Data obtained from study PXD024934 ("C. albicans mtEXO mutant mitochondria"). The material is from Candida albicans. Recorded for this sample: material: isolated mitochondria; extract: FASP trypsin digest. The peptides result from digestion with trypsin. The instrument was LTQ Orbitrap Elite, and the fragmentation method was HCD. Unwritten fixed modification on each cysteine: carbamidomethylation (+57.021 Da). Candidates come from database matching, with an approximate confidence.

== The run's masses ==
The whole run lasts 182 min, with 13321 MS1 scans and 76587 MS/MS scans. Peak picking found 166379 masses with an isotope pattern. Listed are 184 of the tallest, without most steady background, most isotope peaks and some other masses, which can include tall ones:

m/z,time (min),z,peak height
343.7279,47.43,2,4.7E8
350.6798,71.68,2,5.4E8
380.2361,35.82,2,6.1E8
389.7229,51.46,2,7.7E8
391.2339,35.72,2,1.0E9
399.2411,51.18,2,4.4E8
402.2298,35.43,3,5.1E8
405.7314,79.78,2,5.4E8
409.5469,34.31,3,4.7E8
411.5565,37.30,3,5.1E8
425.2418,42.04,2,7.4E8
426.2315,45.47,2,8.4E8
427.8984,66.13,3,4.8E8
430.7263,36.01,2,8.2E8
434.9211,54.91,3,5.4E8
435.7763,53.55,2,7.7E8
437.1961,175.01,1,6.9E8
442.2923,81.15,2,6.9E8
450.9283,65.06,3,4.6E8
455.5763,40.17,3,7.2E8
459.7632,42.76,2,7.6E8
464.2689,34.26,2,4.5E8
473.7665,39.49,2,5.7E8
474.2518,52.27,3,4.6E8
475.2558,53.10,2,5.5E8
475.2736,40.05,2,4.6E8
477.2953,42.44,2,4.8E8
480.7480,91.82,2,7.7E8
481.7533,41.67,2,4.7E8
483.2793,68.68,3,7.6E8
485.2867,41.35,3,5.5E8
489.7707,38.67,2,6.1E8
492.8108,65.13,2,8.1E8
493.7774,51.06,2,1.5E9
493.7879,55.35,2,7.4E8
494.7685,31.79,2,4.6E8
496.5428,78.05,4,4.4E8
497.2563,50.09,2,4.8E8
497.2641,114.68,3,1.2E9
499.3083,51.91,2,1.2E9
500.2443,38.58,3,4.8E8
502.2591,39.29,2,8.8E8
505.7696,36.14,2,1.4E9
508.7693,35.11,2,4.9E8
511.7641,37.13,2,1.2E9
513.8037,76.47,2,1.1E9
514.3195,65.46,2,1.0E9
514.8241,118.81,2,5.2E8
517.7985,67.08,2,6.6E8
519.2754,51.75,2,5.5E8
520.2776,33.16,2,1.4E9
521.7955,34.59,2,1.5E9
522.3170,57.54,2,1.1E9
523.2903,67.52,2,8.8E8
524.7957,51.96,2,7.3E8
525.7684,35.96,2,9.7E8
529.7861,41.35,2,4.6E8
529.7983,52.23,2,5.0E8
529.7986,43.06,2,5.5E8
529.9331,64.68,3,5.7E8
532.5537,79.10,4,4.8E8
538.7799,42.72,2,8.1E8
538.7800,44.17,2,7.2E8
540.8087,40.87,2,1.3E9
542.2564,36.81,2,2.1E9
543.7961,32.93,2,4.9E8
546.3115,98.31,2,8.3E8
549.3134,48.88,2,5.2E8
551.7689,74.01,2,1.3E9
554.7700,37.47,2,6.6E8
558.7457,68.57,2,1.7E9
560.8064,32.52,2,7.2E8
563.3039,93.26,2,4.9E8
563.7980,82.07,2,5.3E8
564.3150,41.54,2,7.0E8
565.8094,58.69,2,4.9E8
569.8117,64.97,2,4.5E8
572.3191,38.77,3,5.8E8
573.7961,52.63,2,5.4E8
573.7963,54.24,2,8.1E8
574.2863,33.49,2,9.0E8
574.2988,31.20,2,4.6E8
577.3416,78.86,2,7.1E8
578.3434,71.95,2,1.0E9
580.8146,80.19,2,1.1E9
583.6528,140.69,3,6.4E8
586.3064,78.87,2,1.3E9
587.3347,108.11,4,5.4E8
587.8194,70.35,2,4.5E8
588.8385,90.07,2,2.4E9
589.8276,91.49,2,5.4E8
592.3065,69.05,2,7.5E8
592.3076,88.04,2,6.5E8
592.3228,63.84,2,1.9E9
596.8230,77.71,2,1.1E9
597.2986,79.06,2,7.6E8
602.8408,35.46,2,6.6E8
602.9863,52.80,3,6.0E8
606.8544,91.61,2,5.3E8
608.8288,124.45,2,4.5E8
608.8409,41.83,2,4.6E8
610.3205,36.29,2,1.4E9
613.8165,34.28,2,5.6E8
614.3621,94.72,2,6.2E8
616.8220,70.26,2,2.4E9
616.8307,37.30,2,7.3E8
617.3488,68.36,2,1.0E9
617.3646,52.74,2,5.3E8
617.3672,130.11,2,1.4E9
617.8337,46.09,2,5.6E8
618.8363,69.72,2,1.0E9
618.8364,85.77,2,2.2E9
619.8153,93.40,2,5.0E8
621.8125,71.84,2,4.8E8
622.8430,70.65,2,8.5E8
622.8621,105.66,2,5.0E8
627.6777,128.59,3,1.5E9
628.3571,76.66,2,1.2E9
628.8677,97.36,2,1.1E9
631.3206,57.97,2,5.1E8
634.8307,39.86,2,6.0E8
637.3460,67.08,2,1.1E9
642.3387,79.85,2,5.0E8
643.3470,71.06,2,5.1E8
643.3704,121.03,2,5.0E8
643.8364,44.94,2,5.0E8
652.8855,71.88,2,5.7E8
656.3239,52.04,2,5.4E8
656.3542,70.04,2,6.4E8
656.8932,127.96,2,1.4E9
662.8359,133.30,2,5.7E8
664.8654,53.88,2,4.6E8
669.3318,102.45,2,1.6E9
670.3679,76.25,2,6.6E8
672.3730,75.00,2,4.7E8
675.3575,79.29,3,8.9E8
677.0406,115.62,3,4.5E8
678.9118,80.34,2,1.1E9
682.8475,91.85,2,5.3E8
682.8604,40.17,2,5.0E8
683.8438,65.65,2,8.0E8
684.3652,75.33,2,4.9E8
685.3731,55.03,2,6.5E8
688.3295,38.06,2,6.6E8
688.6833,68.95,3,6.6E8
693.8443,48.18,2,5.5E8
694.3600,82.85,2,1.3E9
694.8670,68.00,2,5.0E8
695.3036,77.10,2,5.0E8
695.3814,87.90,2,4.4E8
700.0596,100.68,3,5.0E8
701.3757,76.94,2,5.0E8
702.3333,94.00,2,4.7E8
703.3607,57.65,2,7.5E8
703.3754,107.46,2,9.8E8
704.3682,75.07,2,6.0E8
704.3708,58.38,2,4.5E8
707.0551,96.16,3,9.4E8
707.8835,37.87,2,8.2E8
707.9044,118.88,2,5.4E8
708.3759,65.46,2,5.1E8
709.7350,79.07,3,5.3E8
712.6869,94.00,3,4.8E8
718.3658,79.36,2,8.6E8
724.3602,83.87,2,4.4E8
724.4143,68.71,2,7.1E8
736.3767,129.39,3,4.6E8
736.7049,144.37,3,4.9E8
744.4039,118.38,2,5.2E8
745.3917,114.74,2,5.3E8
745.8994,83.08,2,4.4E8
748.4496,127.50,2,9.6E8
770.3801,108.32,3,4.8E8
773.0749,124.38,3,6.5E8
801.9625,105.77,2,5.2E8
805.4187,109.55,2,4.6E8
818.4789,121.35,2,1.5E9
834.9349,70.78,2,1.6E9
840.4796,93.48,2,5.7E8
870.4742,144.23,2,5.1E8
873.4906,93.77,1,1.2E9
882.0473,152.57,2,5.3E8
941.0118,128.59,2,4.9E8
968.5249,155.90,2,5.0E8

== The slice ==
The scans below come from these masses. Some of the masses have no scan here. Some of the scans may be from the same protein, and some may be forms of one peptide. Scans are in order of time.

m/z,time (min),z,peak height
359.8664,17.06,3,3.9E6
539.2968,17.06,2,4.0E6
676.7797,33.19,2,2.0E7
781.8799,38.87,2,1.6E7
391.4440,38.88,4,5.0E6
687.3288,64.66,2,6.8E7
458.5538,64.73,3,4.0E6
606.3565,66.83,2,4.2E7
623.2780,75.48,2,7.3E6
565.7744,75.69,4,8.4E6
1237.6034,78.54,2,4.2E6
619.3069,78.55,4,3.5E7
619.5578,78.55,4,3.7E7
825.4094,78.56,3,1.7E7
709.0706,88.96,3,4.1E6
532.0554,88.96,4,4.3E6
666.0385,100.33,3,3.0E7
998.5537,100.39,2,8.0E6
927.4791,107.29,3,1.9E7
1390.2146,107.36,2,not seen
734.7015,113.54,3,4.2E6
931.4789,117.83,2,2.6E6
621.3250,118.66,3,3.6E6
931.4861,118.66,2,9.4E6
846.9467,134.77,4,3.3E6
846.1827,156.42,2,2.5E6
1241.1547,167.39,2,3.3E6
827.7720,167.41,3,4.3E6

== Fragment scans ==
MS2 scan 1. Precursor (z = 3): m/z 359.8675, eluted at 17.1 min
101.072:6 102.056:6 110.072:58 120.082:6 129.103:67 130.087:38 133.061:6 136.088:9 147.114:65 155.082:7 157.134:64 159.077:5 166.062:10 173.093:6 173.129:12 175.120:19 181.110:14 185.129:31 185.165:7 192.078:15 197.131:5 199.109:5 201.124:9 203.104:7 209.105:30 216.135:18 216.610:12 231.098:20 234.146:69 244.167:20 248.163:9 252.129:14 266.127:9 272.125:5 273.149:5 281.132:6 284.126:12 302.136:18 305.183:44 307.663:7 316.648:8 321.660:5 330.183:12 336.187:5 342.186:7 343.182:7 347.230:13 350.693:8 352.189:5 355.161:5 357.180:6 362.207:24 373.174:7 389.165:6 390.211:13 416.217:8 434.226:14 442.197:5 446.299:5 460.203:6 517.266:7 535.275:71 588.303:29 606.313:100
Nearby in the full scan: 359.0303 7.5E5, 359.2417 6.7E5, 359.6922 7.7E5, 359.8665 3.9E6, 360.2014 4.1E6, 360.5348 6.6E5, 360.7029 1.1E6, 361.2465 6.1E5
Suggested sequence: AHQGHTVISK, probability 99%
Fragment ions:
234.15 → y2
129.10 → y1-18
147.11 → y1
110.07 → immonium H
130.09 → y1-17
209.11 → b2
216.14 → y2-18
181.11 → a2
347.23 → y3
266.13 → b5^2
316.65 → b6^2
357.18 → b7-18^2
101.07 → immonium Q
446.30 → y4
336.19 → y9^3

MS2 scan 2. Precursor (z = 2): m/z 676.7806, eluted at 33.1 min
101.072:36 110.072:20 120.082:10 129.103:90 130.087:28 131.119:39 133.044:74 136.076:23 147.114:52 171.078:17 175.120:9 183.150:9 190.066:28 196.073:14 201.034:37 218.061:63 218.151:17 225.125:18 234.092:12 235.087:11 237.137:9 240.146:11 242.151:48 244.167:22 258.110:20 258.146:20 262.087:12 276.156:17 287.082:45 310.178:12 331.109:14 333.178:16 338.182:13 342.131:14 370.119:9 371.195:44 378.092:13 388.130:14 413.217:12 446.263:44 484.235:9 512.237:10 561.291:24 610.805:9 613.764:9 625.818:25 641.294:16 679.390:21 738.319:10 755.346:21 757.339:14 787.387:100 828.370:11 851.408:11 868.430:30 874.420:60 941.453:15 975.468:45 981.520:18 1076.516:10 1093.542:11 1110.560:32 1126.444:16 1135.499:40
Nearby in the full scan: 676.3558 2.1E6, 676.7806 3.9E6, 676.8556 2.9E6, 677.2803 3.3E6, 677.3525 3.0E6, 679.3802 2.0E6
Suggested sequence: GCCTSPEDGLEK, probability 99%
Fragment ions:
787.39 → y7
129.10 → y1-18
133.04 → immonium C(cam)
218.06 → b2
874.42 → y8
147.11 → y1
975.47 → y9
446.26 → y4
1135.50 → y10
190.07 → a2
130.09 → y1-17
561.29 → y5
258.15 → y2-18
276.16 → y2
342.13 → PED internal
378.09 → b3
512.24 → PEDGL internal

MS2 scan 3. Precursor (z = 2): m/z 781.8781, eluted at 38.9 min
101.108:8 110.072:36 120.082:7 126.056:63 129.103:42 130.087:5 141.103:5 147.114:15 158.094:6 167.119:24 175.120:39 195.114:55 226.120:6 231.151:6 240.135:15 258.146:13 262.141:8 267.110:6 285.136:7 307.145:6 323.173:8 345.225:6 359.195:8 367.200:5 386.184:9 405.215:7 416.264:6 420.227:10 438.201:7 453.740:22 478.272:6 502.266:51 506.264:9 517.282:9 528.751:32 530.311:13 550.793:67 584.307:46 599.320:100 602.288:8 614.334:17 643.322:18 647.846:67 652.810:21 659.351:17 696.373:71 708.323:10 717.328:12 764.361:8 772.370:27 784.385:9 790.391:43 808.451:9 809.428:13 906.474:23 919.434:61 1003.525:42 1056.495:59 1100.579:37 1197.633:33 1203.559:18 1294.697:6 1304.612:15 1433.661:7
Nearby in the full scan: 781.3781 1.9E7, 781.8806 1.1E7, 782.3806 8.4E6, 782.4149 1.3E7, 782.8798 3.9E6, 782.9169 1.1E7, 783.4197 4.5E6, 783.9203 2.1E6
Suggested sequence: KETFHEMENAAVR at M+1, probability 99%
Fragment ions:
919.43 → y8
1056.50 → y9
790.39 → y7
175.12 → y1
110.07 → immonium H
528.75 → y9^2
772.37 → b6
652.81 → y11^2
1203.56 → y10
643.32 → b5
659.35 → y6
240.14 → b2-18
1304.61 → y11
258.15 → b2
530.31 → y5
717.33 → y12^2
708.32 → y12-18^2
386.18 → TFH internal
506.26 → b4
602.29 → y10^2
359.20 → b3
101.11 → a1
1433.66 → y12
120.08 → immonium F
345.23 → y3
478.27 → a4
416.26 → y4
158.09 → y1-17

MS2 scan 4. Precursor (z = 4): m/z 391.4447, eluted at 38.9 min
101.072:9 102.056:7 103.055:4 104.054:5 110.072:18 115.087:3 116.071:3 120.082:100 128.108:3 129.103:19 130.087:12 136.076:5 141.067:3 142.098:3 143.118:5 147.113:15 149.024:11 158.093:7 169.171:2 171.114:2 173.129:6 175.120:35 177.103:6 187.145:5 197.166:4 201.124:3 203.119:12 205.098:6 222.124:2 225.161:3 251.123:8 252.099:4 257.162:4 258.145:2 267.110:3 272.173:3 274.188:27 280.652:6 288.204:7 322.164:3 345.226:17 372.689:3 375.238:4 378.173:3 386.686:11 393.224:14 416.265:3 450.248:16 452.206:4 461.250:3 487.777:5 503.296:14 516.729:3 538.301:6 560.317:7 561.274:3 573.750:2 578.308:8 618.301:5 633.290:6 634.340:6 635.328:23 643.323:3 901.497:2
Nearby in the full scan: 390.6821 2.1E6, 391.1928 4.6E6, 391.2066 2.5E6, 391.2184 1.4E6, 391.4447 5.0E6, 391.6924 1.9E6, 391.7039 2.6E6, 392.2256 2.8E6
Suggested sequence: KETFHEMENAAVR at M+1, probability 99%
Fragment ions:
120.08 → immonium F
175.12 → y1
274.19 → y2
110.07 → immonium H
345.23 → y3
386.69 → b6^2
102.06 → immonium E
158.09 → y1-17
143.12 → AV-28 internal
104.05 → immonium M
452.21 → b7^2
257.16 → y2-17
378.17 → b6-17^2
267.11 → HE internal
416.27 → y4
516.73 → b8^2
643.32 → b5
322.16 → b5^2
573.75 → b9^2
258.15 → b2
171.11 → AV internal

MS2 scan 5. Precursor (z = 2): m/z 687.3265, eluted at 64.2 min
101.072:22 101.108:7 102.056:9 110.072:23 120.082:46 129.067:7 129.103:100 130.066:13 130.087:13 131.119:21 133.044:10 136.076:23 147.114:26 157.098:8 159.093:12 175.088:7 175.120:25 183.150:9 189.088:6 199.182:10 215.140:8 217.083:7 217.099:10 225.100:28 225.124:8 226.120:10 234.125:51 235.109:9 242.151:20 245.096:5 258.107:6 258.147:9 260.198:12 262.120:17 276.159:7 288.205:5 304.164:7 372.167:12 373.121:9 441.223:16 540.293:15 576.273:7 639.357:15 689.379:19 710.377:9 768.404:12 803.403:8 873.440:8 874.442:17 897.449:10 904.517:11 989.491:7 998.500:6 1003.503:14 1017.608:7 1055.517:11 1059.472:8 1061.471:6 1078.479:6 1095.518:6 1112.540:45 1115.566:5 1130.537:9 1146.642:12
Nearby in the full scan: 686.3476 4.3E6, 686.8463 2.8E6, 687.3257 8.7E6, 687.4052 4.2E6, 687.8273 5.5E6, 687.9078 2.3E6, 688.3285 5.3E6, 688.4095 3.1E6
Suggested sequence: KWAYETFGDEK, probability 90%
Fragment ions:
129.10 → y1-18
120.08 → immonium F
147.11 → y1
136.08 → immonium Y
130.09 → y1-17
159.09 → immonium W
258.15 → y2-18
102.06 → immonium E
1059.47 → y9
101.11 → a1
276.16 → y2

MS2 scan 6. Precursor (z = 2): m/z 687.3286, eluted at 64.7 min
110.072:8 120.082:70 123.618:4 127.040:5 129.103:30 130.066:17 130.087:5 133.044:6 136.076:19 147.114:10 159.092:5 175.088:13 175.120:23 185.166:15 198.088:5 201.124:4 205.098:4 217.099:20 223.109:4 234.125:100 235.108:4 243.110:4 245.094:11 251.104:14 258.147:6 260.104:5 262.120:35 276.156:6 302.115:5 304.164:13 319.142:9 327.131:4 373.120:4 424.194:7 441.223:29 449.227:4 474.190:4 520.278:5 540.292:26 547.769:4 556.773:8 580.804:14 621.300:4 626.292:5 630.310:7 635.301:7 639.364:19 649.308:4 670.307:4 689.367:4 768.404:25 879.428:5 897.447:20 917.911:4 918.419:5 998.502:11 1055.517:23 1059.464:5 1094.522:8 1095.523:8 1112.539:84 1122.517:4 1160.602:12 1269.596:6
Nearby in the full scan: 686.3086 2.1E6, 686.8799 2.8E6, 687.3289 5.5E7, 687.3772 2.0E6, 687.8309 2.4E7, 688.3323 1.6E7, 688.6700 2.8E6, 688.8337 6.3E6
Same precursor as scan 5. Shared peaks include that scan's y1, y2 and y9.
Suggested sequence: KWAYETFGDEK, probability 90%
Fragment ions:
120.08 → immonium F
129.10 → y1-18
136.08 → immonium Y
147.11 → y1
258.15 → y2-18
276.16 → y2
1059.46 → y9
130.09 → y1-17
159.09 → immonium W

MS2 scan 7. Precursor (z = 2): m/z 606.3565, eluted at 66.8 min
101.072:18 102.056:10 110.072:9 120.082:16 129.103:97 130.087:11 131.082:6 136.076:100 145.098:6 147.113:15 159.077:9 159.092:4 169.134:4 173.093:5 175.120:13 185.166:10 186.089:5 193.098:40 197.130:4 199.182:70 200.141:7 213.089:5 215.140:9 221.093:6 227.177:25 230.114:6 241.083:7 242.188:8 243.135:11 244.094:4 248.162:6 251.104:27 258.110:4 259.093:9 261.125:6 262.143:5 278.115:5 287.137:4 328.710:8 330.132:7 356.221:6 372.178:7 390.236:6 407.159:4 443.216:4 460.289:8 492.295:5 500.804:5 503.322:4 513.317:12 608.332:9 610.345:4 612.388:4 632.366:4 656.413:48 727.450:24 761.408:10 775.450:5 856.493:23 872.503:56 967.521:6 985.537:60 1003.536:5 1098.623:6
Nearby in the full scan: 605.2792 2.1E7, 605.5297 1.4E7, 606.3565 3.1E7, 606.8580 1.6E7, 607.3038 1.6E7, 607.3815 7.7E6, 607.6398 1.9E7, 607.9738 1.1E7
Suggested sequence: IIEEAPVTIAR, probability 99%
Fragment ions:
199.18 → a2
985.54 → y9
656.41 → y6
227.18 → b2
727.45 → y7
856.49 → y8
175.12 → y1
102.06 → immonium E
328.71 → y6^2
460.29 → y4
330.13 → EEA internal
372.18 → IEE internal
967.52 → y9-18
1098.62 → y10
356.22 → b3
443.22 → IEEA internal
Further peaks fit a co-eluting peptide: TGQETATQEIEELKDK [z=3] - y1 147.11, b2 159.08, y2 262.14, b3 287.14, y3 390.24, y4 503.32, y5 632.37, y6 761.41, y8 1003.54

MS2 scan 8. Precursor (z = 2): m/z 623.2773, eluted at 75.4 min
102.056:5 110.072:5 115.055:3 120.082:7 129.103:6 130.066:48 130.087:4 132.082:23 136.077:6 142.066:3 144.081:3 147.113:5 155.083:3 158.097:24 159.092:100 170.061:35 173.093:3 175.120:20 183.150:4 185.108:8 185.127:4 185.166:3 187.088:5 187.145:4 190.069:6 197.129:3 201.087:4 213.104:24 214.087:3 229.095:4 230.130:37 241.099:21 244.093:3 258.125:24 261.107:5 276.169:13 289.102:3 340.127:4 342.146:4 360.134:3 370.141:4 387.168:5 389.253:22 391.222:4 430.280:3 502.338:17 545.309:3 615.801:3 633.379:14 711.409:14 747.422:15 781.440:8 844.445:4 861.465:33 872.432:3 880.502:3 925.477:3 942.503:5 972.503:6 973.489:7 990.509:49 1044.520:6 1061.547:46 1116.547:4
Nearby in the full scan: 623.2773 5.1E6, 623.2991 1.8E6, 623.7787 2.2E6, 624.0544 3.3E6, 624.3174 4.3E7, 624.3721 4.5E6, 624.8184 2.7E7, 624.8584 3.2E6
Suggested sequence: WAYETFGDEK, probability 55% / another sequence or form, probability 45%
Fragment ions:
159.09 → immonium W
230.13 → a2
258.13 → b2
120.08 → immonium F
136.08 → immonium Y
129.10 → y1-18
147.11 → y1
102.06 → immonium E
130.09 → y1-17

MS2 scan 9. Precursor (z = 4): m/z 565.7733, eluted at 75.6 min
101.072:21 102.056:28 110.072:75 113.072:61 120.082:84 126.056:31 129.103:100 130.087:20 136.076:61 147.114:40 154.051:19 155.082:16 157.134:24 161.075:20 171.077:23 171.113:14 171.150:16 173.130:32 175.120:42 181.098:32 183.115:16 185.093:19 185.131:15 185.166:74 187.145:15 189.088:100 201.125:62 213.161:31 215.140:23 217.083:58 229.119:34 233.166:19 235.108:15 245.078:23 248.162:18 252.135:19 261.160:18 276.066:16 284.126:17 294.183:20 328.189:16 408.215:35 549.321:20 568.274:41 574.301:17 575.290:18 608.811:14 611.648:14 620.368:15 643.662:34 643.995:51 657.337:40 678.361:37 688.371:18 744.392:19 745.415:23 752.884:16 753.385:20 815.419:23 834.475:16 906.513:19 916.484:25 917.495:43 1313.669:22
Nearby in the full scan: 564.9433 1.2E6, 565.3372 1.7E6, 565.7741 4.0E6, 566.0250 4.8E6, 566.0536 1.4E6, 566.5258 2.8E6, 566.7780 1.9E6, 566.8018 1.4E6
Suggested sequence: SEDPGEGFKPSGGSLHELNFR, probability 90%
Fragment ions:
189.09 → a2
120.08 → immonium F
110.07 → immonium H
217.08 → b2
644.00 → y18^3 13C
175.12 → y1
657.34 → y12^2
678.36 → y5
408.22 → y6^2
643.66 → y18^3
102.06 → immonium E
815.42 → y6
1313.67 → y12
549.32 → y4
284.13 → PGE internal
608.81 → y11^2

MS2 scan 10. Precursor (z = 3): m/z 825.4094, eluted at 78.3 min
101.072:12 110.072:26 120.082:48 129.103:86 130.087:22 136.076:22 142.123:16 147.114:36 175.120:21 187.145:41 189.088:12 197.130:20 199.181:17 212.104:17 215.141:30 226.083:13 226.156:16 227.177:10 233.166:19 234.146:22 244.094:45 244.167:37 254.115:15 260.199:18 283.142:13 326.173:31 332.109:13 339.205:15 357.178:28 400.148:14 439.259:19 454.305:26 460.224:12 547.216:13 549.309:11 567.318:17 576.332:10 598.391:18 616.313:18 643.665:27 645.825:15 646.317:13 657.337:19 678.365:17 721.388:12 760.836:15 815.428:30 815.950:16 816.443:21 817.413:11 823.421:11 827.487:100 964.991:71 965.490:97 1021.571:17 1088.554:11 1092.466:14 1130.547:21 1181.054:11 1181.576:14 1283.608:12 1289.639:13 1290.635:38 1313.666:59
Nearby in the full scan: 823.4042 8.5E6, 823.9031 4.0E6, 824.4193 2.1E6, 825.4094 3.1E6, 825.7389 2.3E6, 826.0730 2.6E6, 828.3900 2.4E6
Relative to scan 9, this peptide measures about 214.14 Da heavier. The peaks in common include scan 9's y1, y4, y5, y6, y12 and y12^2.
Suggested sequence: ITSEDPGEGFKPSGGSLHELNFR, probability 90%
Fragment ions:
965.49 → y18^2 13C
964.99 → y18^2
1313.67 → y12
120.08 → immonium F
244.09 → GEG internal
187.15 → a2
815.43 → y6
215.14 → b2
357.18 → ELN internal
110.07 → immonium H
1130.55 → y21^2
175.12 → y1
197.13 → b2-18
657.34 → y12^2
616.31 → PGEGFK internal
678.37 → y5
332.11 → SED internal
226.08 → GEG-18 internal
721.39 → y13^2
823.42 → y15^2
1181.05 → y22^2
549.31 → y4

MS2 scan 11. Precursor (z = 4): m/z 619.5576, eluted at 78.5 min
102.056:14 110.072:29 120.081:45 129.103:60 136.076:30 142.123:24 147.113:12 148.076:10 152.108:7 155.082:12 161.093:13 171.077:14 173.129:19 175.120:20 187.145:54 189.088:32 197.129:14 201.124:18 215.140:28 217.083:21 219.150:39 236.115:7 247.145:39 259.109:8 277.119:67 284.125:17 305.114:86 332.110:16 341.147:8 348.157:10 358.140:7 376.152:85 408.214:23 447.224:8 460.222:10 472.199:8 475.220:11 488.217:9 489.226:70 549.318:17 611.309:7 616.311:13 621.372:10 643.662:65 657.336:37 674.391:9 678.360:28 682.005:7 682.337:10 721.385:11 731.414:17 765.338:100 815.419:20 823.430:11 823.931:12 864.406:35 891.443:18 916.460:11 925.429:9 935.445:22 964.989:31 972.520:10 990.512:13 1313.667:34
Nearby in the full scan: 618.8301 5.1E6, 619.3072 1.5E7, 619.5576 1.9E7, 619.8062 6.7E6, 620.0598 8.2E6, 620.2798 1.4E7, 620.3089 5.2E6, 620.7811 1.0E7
Suggested sequence: ITSEDPGEGFKPSGGSLHELNFR at M+1, probability 99%
Fragment ions:
765.34 → b16-17^2
643.66 → y18^3
187.15 → a2
120.08 → immonium F
657.34 → y12^2
1313.67 → y12
964.99 → y18^2
110.07 → immonium H
678.36 → y5
215.14 → b2
408.21 → y6^2
815.42 → y6
175.12 → y1
549.32 → y4
284.13 → PGE internal
332.11 → SED internal
197.13 → b2-18
102.06 → immonium E
616.31 → PGEGFK internal
823.93 → y15^2 13C
721.39 → y13^2
916.46 → y17^2
823.43 → y15^2
682.34 → y19^3 13C
488.22 → PGEGF internal
341.15 → PGEG internal
611.31 → y17^3
682.01 → y19^3

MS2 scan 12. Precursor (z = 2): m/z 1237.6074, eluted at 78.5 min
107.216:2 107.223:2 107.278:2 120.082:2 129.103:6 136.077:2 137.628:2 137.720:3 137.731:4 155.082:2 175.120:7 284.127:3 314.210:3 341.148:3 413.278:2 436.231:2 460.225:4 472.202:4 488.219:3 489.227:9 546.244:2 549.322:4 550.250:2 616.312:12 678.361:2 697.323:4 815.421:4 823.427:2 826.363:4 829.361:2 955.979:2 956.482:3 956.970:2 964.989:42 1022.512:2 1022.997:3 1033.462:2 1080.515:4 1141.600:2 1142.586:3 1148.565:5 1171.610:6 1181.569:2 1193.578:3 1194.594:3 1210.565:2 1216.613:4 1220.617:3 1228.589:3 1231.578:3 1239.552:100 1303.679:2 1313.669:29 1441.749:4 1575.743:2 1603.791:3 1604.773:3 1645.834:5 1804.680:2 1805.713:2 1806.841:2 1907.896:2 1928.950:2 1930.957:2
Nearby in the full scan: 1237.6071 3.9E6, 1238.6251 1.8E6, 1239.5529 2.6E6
Same neutral mass as scan 10, in a different charge state and at about the same time. Shared peaks include scan 10's y1, y4, y5, y6, y12, y15^2 and y18^2.
Suggested sequence: ITSEDPGEGFKPSGGSLHELNFR, probability 99%
Fragment ions:
964.99 → y18^2
1313.67 → y12
616.31 → PGEGFK internal
175.12 → y1
1645.83 → y15
1441.75 → y13
549.32 → y4
815.42 → y6
1216.61 → y11
284.13 → PGE internal
341.15 → PGEG internal
1228.59 → prec-18^2
488.22 → PGEGF internal
956.48 → y18-17^2
829.36 → b8
1928.95 → y18
678.36 → y5
1022.51 → y19^2
120.08 → immonium F
1033.46 → b10
546.24 → b5
1907.90 → b19-18
955.98 → y18-18^2
436.23 → y3
823.43 → y15^2

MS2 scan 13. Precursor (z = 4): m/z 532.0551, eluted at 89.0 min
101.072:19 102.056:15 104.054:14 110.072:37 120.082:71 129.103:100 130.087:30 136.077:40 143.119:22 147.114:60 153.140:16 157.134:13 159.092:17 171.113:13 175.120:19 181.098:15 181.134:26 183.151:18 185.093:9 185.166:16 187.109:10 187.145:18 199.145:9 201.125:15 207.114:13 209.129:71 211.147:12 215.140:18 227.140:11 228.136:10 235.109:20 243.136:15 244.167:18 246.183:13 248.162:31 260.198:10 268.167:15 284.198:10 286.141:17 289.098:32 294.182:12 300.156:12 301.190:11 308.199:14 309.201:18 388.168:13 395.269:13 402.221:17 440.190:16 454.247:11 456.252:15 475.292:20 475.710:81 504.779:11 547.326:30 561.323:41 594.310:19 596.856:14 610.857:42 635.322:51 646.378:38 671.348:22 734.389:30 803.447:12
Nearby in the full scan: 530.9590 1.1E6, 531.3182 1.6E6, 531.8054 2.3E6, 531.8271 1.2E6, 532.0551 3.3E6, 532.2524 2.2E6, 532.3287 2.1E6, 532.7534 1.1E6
Suggested sequence: KLTAERPDPIVAVVCGAVTK at M+1, probability 99%
Fragment ions:
129.10 → y1-18
147.11 → y1
635.32 → y6
610.86 → b11^2
561.32 → b10^2
646.38 → b12^2
289.10 → CGA internal
248.16 → y2
130.09 → y1-17
734.39 → y7
475.29 → y5
201.13 → y4-17^2
456.25 → b8^2
102.06 → immonium E
388.17 → VCGA internal
504.78 → b9^2
454.25 → AERP internal
284.20 → IVA internal
228.14 → GAV internal

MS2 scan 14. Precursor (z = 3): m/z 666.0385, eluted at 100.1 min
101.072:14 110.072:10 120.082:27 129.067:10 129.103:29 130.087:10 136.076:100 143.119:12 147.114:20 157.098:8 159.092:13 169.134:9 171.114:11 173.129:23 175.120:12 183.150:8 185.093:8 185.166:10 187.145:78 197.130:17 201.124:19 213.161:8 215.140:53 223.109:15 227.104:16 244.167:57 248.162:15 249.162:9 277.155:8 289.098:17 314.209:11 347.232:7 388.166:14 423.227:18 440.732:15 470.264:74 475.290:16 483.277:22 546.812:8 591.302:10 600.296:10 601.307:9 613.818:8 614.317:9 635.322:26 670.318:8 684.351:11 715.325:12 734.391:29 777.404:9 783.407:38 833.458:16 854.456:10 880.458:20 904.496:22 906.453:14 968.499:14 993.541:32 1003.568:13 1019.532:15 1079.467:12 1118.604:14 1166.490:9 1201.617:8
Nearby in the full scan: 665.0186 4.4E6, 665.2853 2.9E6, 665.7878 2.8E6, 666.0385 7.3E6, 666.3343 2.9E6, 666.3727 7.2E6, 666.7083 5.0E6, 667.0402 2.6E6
Suggested sequence: LTAERPDPIVAVVCGAVTK, probability 99%
Fragment ions:
187.15 → a2
215.14 → b2
783.41 → b7
993.54 → b9
129.10 → y1-18
734.39 → y7
635.32 → y6
904.50 → y9
147.11 → y1
880.46 → b8
201.12 → y4-17^2
423.23 → PDPI internal
289.10 → CGA internal
197.13 → b2-18
833.46 → y8
475.29 → y5
248.16 → y2
440.73 → b8^2
388.17 → VCGA internal
1003.57 → y10
130.09 → y1-17
546.81 → b10^2
347.23 → y3

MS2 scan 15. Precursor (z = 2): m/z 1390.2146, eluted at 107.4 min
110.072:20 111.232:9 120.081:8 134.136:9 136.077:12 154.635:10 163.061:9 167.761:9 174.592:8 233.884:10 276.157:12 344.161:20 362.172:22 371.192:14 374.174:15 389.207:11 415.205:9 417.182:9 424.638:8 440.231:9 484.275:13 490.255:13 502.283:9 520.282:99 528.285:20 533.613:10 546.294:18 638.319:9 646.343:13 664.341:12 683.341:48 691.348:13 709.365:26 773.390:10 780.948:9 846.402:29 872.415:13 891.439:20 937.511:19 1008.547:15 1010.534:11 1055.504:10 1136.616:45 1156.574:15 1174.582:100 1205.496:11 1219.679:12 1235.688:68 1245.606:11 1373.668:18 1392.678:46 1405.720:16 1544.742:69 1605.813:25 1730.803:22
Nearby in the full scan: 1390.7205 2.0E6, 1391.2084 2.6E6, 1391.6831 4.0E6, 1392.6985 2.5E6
Suggested sequence: ISSTIVAQHAQVPCIPWSGTGVDEVK, probability 90%
Fragment ions:
1174.58 → y11
1544.74 → y14
1235.69 → b12
1136.62 → b11
1605.81 → b15
891.44 → y9
110.07 → immonium H
937.51 → b9
1008.55 → b10
1156.57 → y11-18
371.19 → b4-18
490.26 → y4
646.34 → y6
484.28 → b5-18
389.21 → b4
502.28 → b5

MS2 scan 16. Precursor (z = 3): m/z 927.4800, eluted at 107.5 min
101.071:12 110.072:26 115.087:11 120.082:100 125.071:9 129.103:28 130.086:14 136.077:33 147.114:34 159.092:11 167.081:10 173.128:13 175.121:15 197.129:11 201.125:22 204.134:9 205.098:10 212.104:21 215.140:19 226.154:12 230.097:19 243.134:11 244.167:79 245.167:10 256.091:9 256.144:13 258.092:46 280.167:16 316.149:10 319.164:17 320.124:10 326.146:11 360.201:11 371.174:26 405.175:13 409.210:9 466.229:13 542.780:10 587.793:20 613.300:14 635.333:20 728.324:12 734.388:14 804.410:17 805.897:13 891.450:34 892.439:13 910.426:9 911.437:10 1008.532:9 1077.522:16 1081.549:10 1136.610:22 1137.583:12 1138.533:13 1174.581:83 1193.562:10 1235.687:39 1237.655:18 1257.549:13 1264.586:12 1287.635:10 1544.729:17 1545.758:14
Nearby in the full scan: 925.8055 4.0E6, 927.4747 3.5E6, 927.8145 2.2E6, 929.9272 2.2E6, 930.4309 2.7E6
Suggested sequence: ISSTIVAQHAQVPCIPWSGTGVDEVK at M+1, probability 90%
Fragment ions:
1174.58 → y11
1235.69 → b12
147.11 → y1
891.45 → y9
129.10 → y1-18
371.17 → PCI internal
110.07 → immonium H
1136.61 → b11
201.13 → b2
587.79 → y11^2
635.33 → y12-18^2
1544.73 → y14
804.41 → y8
1077.52 → y10
130.09 → y1-17
173.13 → a2
101.07 → immonium Q
159.09 → immonium W
1287.64 → y12
1008.53 → b10

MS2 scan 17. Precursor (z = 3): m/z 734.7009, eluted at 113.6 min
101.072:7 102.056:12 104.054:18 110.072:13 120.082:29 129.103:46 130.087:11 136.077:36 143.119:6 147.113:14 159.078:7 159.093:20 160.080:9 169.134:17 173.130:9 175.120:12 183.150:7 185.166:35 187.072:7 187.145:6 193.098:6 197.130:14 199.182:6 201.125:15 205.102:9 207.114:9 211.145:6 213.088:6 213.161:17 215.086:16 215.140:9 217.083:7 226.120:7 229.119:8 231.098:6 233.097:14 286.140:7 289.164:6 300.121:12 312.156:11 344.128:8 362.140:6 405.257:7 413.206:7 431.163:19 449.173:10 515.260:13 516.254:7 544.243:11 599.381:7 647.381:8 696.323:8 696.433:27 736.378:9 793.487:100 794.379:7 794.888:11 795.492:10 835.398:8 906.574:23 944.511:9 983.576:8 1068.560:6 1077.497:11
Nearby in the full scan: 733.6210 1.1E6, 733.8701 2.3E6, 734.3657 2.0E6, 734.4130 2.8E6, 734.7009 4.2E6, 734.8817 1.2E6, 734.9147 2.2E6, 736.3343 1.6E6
Suggested sequence: LVGYVSAGTVEYLYSHAEDK at M+1, probability 40% / another sequence or form, probability 60%
Fragment ions:
129.10 → y1-18
136.08 → immonium Y
185.17 → a2
213.16 → b2
147.11 → y1
110.07 → immonium H
102.06 → immonium E
130.09 → y1-17
835.40 → y15^2

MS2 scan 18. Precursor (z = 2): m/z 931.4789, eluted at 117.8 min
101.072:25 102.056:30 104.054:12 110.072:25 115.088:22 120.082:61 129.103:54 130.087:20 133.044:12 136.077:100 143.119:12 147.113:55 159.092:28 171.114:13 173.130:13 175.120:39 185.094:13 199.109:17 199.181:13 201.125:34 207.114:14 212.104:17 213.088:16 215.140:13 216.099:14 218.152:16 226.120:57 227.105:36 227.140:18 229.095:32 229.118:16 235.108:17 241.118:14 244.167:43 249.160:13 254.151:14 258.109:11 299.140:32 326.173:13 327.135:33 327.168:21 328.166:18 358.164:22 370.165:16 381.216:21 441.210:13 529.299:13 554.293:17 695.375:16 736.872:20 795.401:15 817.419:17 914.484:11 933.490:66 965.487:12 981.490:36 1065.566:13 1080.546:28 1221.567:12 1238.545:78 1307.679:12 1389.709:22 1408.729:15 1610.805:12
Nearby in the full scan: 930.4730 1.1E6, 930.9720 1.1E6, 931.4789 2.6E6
Suggested sequence: IDPQTNLVSVADDIYAK, probability 90%
Fragment ions:
136.08 → immonium Y
147.11 → y1
129.10 → y1-18
981.49 → y9
201.13 → a2
1080.55 → y10
101.07 → immonium Q
327.17 → PQT internal
381.22 → y3
130.09 → y1-17
817.42 → y15^2
554.29 → PQTNL internal
229.12 → b2
218.15 → y2
1408.73 → y13
795.40 → y7
326.17 → b3
441.21 → PQTN internal
1307.68 → y12

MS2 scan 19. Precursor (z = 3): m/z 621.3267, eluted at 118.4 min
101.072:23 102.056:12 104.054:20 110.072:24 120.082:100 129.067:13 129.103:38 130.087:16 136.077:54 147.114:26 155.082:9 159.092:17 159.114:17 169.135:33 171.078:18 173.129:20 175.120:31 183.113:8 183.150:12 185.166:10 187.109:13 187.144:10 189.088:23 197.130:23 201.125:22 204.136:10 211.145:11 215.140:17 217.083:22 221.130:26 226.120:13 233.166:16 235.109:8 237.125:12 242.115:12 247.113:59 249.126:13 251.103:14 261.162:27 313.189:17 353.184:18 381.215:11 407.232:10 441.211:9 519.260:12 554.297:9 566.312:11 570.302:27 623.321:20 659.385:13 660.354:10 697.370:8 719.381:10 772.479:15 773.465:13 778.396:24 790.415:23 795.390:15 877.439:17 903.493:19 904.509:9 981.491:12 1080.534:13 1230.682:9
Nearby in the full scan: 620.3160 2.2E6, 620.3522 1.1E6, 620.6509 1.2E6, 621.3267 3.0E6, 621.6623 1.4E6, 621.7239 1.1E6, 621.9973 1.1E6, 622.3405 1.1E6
Same neutral mass as scan 18, at another charge. Recurring here: that scan's y1, y3, y7 and y9.
Suggested sequence: IDPQTNLVSVADDIYAK, probability 90%
Fragment ions:
136.08 → immonium Y
129.10 → y1-18
147.11 → y1
101.07 → immonium Q
201.13 → a2
877.44 → y8-17
130.09 → y1-17
795.39 → y7
981.49 → y9
381.22 → y3

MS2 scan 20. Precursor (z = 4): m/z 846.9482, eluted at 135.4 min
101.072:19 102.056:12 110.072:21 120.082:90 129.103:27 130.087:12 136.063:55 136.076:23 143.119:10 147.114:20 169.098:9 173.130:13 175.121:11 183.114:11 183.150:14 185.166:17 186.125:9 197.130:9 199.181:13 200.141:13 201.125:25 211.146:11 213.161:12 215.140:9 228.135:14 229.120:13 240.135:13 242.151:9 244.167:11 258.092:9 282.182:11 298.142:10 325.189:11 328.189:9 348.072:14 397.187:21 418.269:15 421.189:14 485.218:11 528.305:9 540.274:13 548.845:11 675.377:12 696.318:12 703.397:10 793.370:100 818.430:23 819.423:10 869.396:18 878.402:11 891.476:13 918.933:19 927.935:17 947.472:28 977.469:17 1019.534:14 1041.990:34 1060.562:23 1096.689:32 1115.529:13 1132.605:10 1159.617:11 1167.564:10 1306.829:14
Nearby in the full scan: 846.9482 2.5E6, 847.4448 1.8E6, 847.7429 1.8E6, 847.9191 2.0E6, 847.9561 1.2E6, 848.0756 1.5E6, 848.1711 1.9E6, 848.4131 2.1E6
Suggested sequence: unidentified

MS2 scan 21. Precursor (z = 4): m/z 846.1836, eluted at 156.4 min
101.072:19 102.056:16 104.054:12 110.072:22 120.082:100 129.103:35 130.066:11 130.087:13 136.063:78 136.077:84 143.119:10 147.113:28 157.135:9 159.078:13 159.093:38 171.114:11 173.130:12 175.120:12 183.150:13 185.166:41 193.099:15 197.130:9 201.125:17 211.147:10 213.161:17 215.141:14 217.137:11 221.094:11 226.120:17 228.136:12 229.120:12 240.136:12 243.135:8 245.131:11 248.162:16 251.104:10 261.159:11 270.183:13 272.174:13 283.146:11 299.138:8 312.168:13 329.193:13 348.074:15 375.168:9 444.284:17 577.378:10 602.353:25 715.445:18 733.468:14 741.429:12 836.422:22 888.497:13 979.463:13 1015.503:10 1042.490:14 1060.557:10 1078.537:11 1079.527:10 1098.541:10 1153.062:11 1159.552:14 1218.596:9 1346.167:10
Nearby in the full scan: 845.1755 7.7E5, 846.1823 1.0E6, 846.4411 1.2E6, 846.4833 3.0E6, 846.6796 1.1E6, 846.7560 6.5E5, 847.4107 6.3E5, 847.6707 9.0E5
Suggested sequence: LVGYVSAGTVEYLYSHAEDKFYFLELNPR at M+1, probability 90%
Fragment ions:
120.08 → immonium F
136.08 → immonium Y
185.17 → a2
110.07 → immonium H
213.16 → b2
102.06 → immonium E
270.18 → b3
272.17 → y2
888.50 → y7
741.43 → y6
175.12 → y1
1346.17 → y22^2

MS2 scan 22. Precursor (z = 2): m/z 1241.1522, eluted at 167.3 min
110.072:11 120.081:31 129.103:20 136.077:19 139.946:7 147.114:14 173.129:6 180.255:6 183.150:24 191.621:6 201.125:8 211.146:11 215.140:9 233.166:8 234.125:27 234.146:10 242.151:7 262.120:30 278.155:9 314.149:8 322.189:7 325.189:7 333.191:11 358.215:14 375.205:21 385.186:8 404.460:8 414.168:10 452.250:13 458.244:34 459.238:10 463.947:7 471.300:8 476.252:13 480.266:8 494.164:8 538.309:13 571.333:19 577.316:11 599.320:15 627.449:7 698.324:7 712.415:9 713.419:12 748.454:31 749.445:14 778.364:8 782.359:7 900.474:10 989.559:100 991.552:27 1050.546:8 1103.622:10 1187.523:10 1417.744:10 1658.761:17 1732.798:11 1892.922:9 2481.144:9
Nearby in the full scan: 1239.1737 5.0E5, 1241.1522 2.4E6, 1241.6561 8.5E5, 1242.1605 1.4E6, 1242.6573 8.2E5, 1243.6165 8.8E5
Suggested sequence: NFITLYNQAANEIPGSPIFIMK, probability 90%
Fragment ions:
989.56 → y9
458.24 → b4-18
748.45 → y6
120.08 → immonium F
262.12 → b2
234.13 → a2
183.15 → IP-28 internal
375.21 → b3
129.10 → y1-18
571.33 → b5-18
136.08 → immonium Y
599.32 → PGSPIF internal
358.22 → PIF internal
147.11 → y1
476.25 → b4
538.31 → y4
452.25 → PGSPI internal
211.15 → IP internal
278.16 → y2
215.14 → IT internal
314.15 → NQA internal
471.30 → PIFI internal
385.19 → NQAA internal

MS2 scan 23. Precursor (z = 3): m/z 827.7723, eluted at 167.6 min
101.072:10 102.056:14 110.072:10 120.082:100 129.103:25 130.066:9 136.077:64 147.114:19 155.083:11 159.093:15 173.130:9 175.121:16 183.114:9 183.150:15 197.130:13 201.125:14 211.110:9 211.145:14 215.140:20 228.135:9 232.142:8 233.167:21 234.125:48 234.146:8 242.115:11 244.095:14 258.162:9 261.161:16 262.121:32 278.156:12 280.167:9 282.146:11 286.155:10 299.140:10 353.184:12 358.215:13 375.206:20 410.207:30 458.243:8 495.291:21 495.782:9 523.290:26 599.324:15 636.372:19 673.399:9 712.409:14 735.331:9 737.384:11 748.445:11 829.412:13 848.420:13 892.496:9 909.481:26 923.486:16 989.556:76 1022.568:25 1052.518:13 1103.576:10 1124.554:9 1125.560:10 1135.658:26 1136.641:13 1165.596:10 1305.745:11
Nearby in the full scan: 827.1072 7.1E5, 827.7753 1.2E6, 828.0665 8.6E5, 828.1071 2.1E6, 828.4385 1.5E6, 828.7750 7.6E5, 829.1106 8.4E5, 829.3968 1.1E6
The same neutral mass as scan 22, in a different charge state and at about the same time. Recurring here: scan 22's b2, b3, y1, y2, y6 and y9.
Suggested sequence: NFITLYNQAANEIPGSPIFIMK, probability 90%
Fragment ions:
120.08 → immonium F
989.56 → y9
136.08 → immonium Y
234.13 → a2
262.12 → b2
129.10 → y1-18
375.21 → b3
147.11 → y1
599.32 → PGSPIF internal
102.06 → immonium E
358.22 → PIF internal
278.16 → y2
748.45 → y6
242.12 → PGS internal
101.07 → immonium Q
892.50 → y8
458.24 → b4-18

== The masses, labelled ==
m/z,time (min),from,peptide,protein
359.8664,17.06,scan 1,AHQGHTVISK,ACC1
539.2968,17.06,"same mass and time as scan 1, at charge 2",AHQGHTVISK,ACC1
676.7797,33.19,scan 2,GCCTSPEDGLEK,ACC1
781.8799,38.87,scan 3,KETFHEMENAAVR at M+1,ACC1
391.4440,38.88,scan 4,KETFHEMENAAVR at M+1,ACC1
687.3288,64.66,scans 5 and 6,KWAYETFGDEK,ACC1
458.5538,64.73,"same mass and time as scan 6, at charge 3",KWAYETFGDEK,ACC1
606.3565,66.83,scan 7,IIEEAPVTIAR,ACC1
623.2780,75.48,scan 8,WAYETFGDEK (uncertain),"ACC1, if the peptide is right"
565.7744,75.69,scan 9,SEDPGEGFKPSGGSLHELNFR,ACC1
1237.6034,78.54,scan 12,ITSEDPGEGFKPSGGSLHELNFR,ACC1
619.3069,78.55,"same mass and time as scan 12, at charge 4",ITSEDPGEGFKPSGGSLHELNFR,ACC1
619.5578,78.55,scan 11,ITSEDPGEGFKPSGGSLHELNFR at M+1,ACC1
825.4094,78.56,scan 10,ITSEDPGEGFKPSGGSLHELNFR,ACC1
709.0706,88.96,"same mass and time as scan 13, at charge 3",KLTAERPDPIVAVVCGAVTK at M+1,ACC1
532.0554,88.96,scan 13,KLTAERPDPIVAVVCGAVTK at M+1,ACC1
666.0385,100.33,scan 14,LTAERPDPIVAVVCGAVTK,ACC1
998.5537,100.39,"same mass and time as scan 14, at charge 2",LTAERPDPIVAVVCGAVTK,ACC1
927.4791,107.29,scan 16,ISSTIVAQHAQVPCIPWSGTGVDEVK at M+1,ACC1
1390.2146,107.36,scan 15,ISSTIVAQHAQVPCIPWSGTGVDEVK,ACC1
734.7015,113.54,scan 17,LVGYVSAGTVEYLYSHAEDK at M+1 (only a guess),"ACC1, if the peptide is right"
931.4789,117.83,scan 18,IDPQTNLVSVADDIYAK,ACC1
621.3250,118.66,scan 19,IDPQTNLVSVADDIYAK,ACC1
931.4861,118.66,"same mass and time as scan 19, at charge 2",IDPQTNLVSVADDIYAK,ACC1
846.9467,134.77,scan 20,unknown,-
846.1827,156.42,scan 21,LVGYVSAGTVEYLYSHAEDKFYFLELNPR at M+1,ACC1
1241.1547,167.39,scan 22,NFITLYNQAANEIPGSPIFIMK,ACC1
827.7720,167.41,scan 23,NFITLYNQAANEIPGSPIFIMK,ACC1

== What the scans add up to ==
- Scans 1, 2, 3, 4, 5, 6, 7, 9, 10, 11, 12, 13, 14, 15, 16, 18, 19, 21, 22 and 23: 13 peptides of Acetyl-CoA carboxylase (ACC1, A0A1D8PRR7). These scans cover residues 92-101, 120-130, 227-281, 310-331, 368-391, 395-423, 499-521 and 609-628 of its 2271 residues. Scans 8 and 17 may belong here too.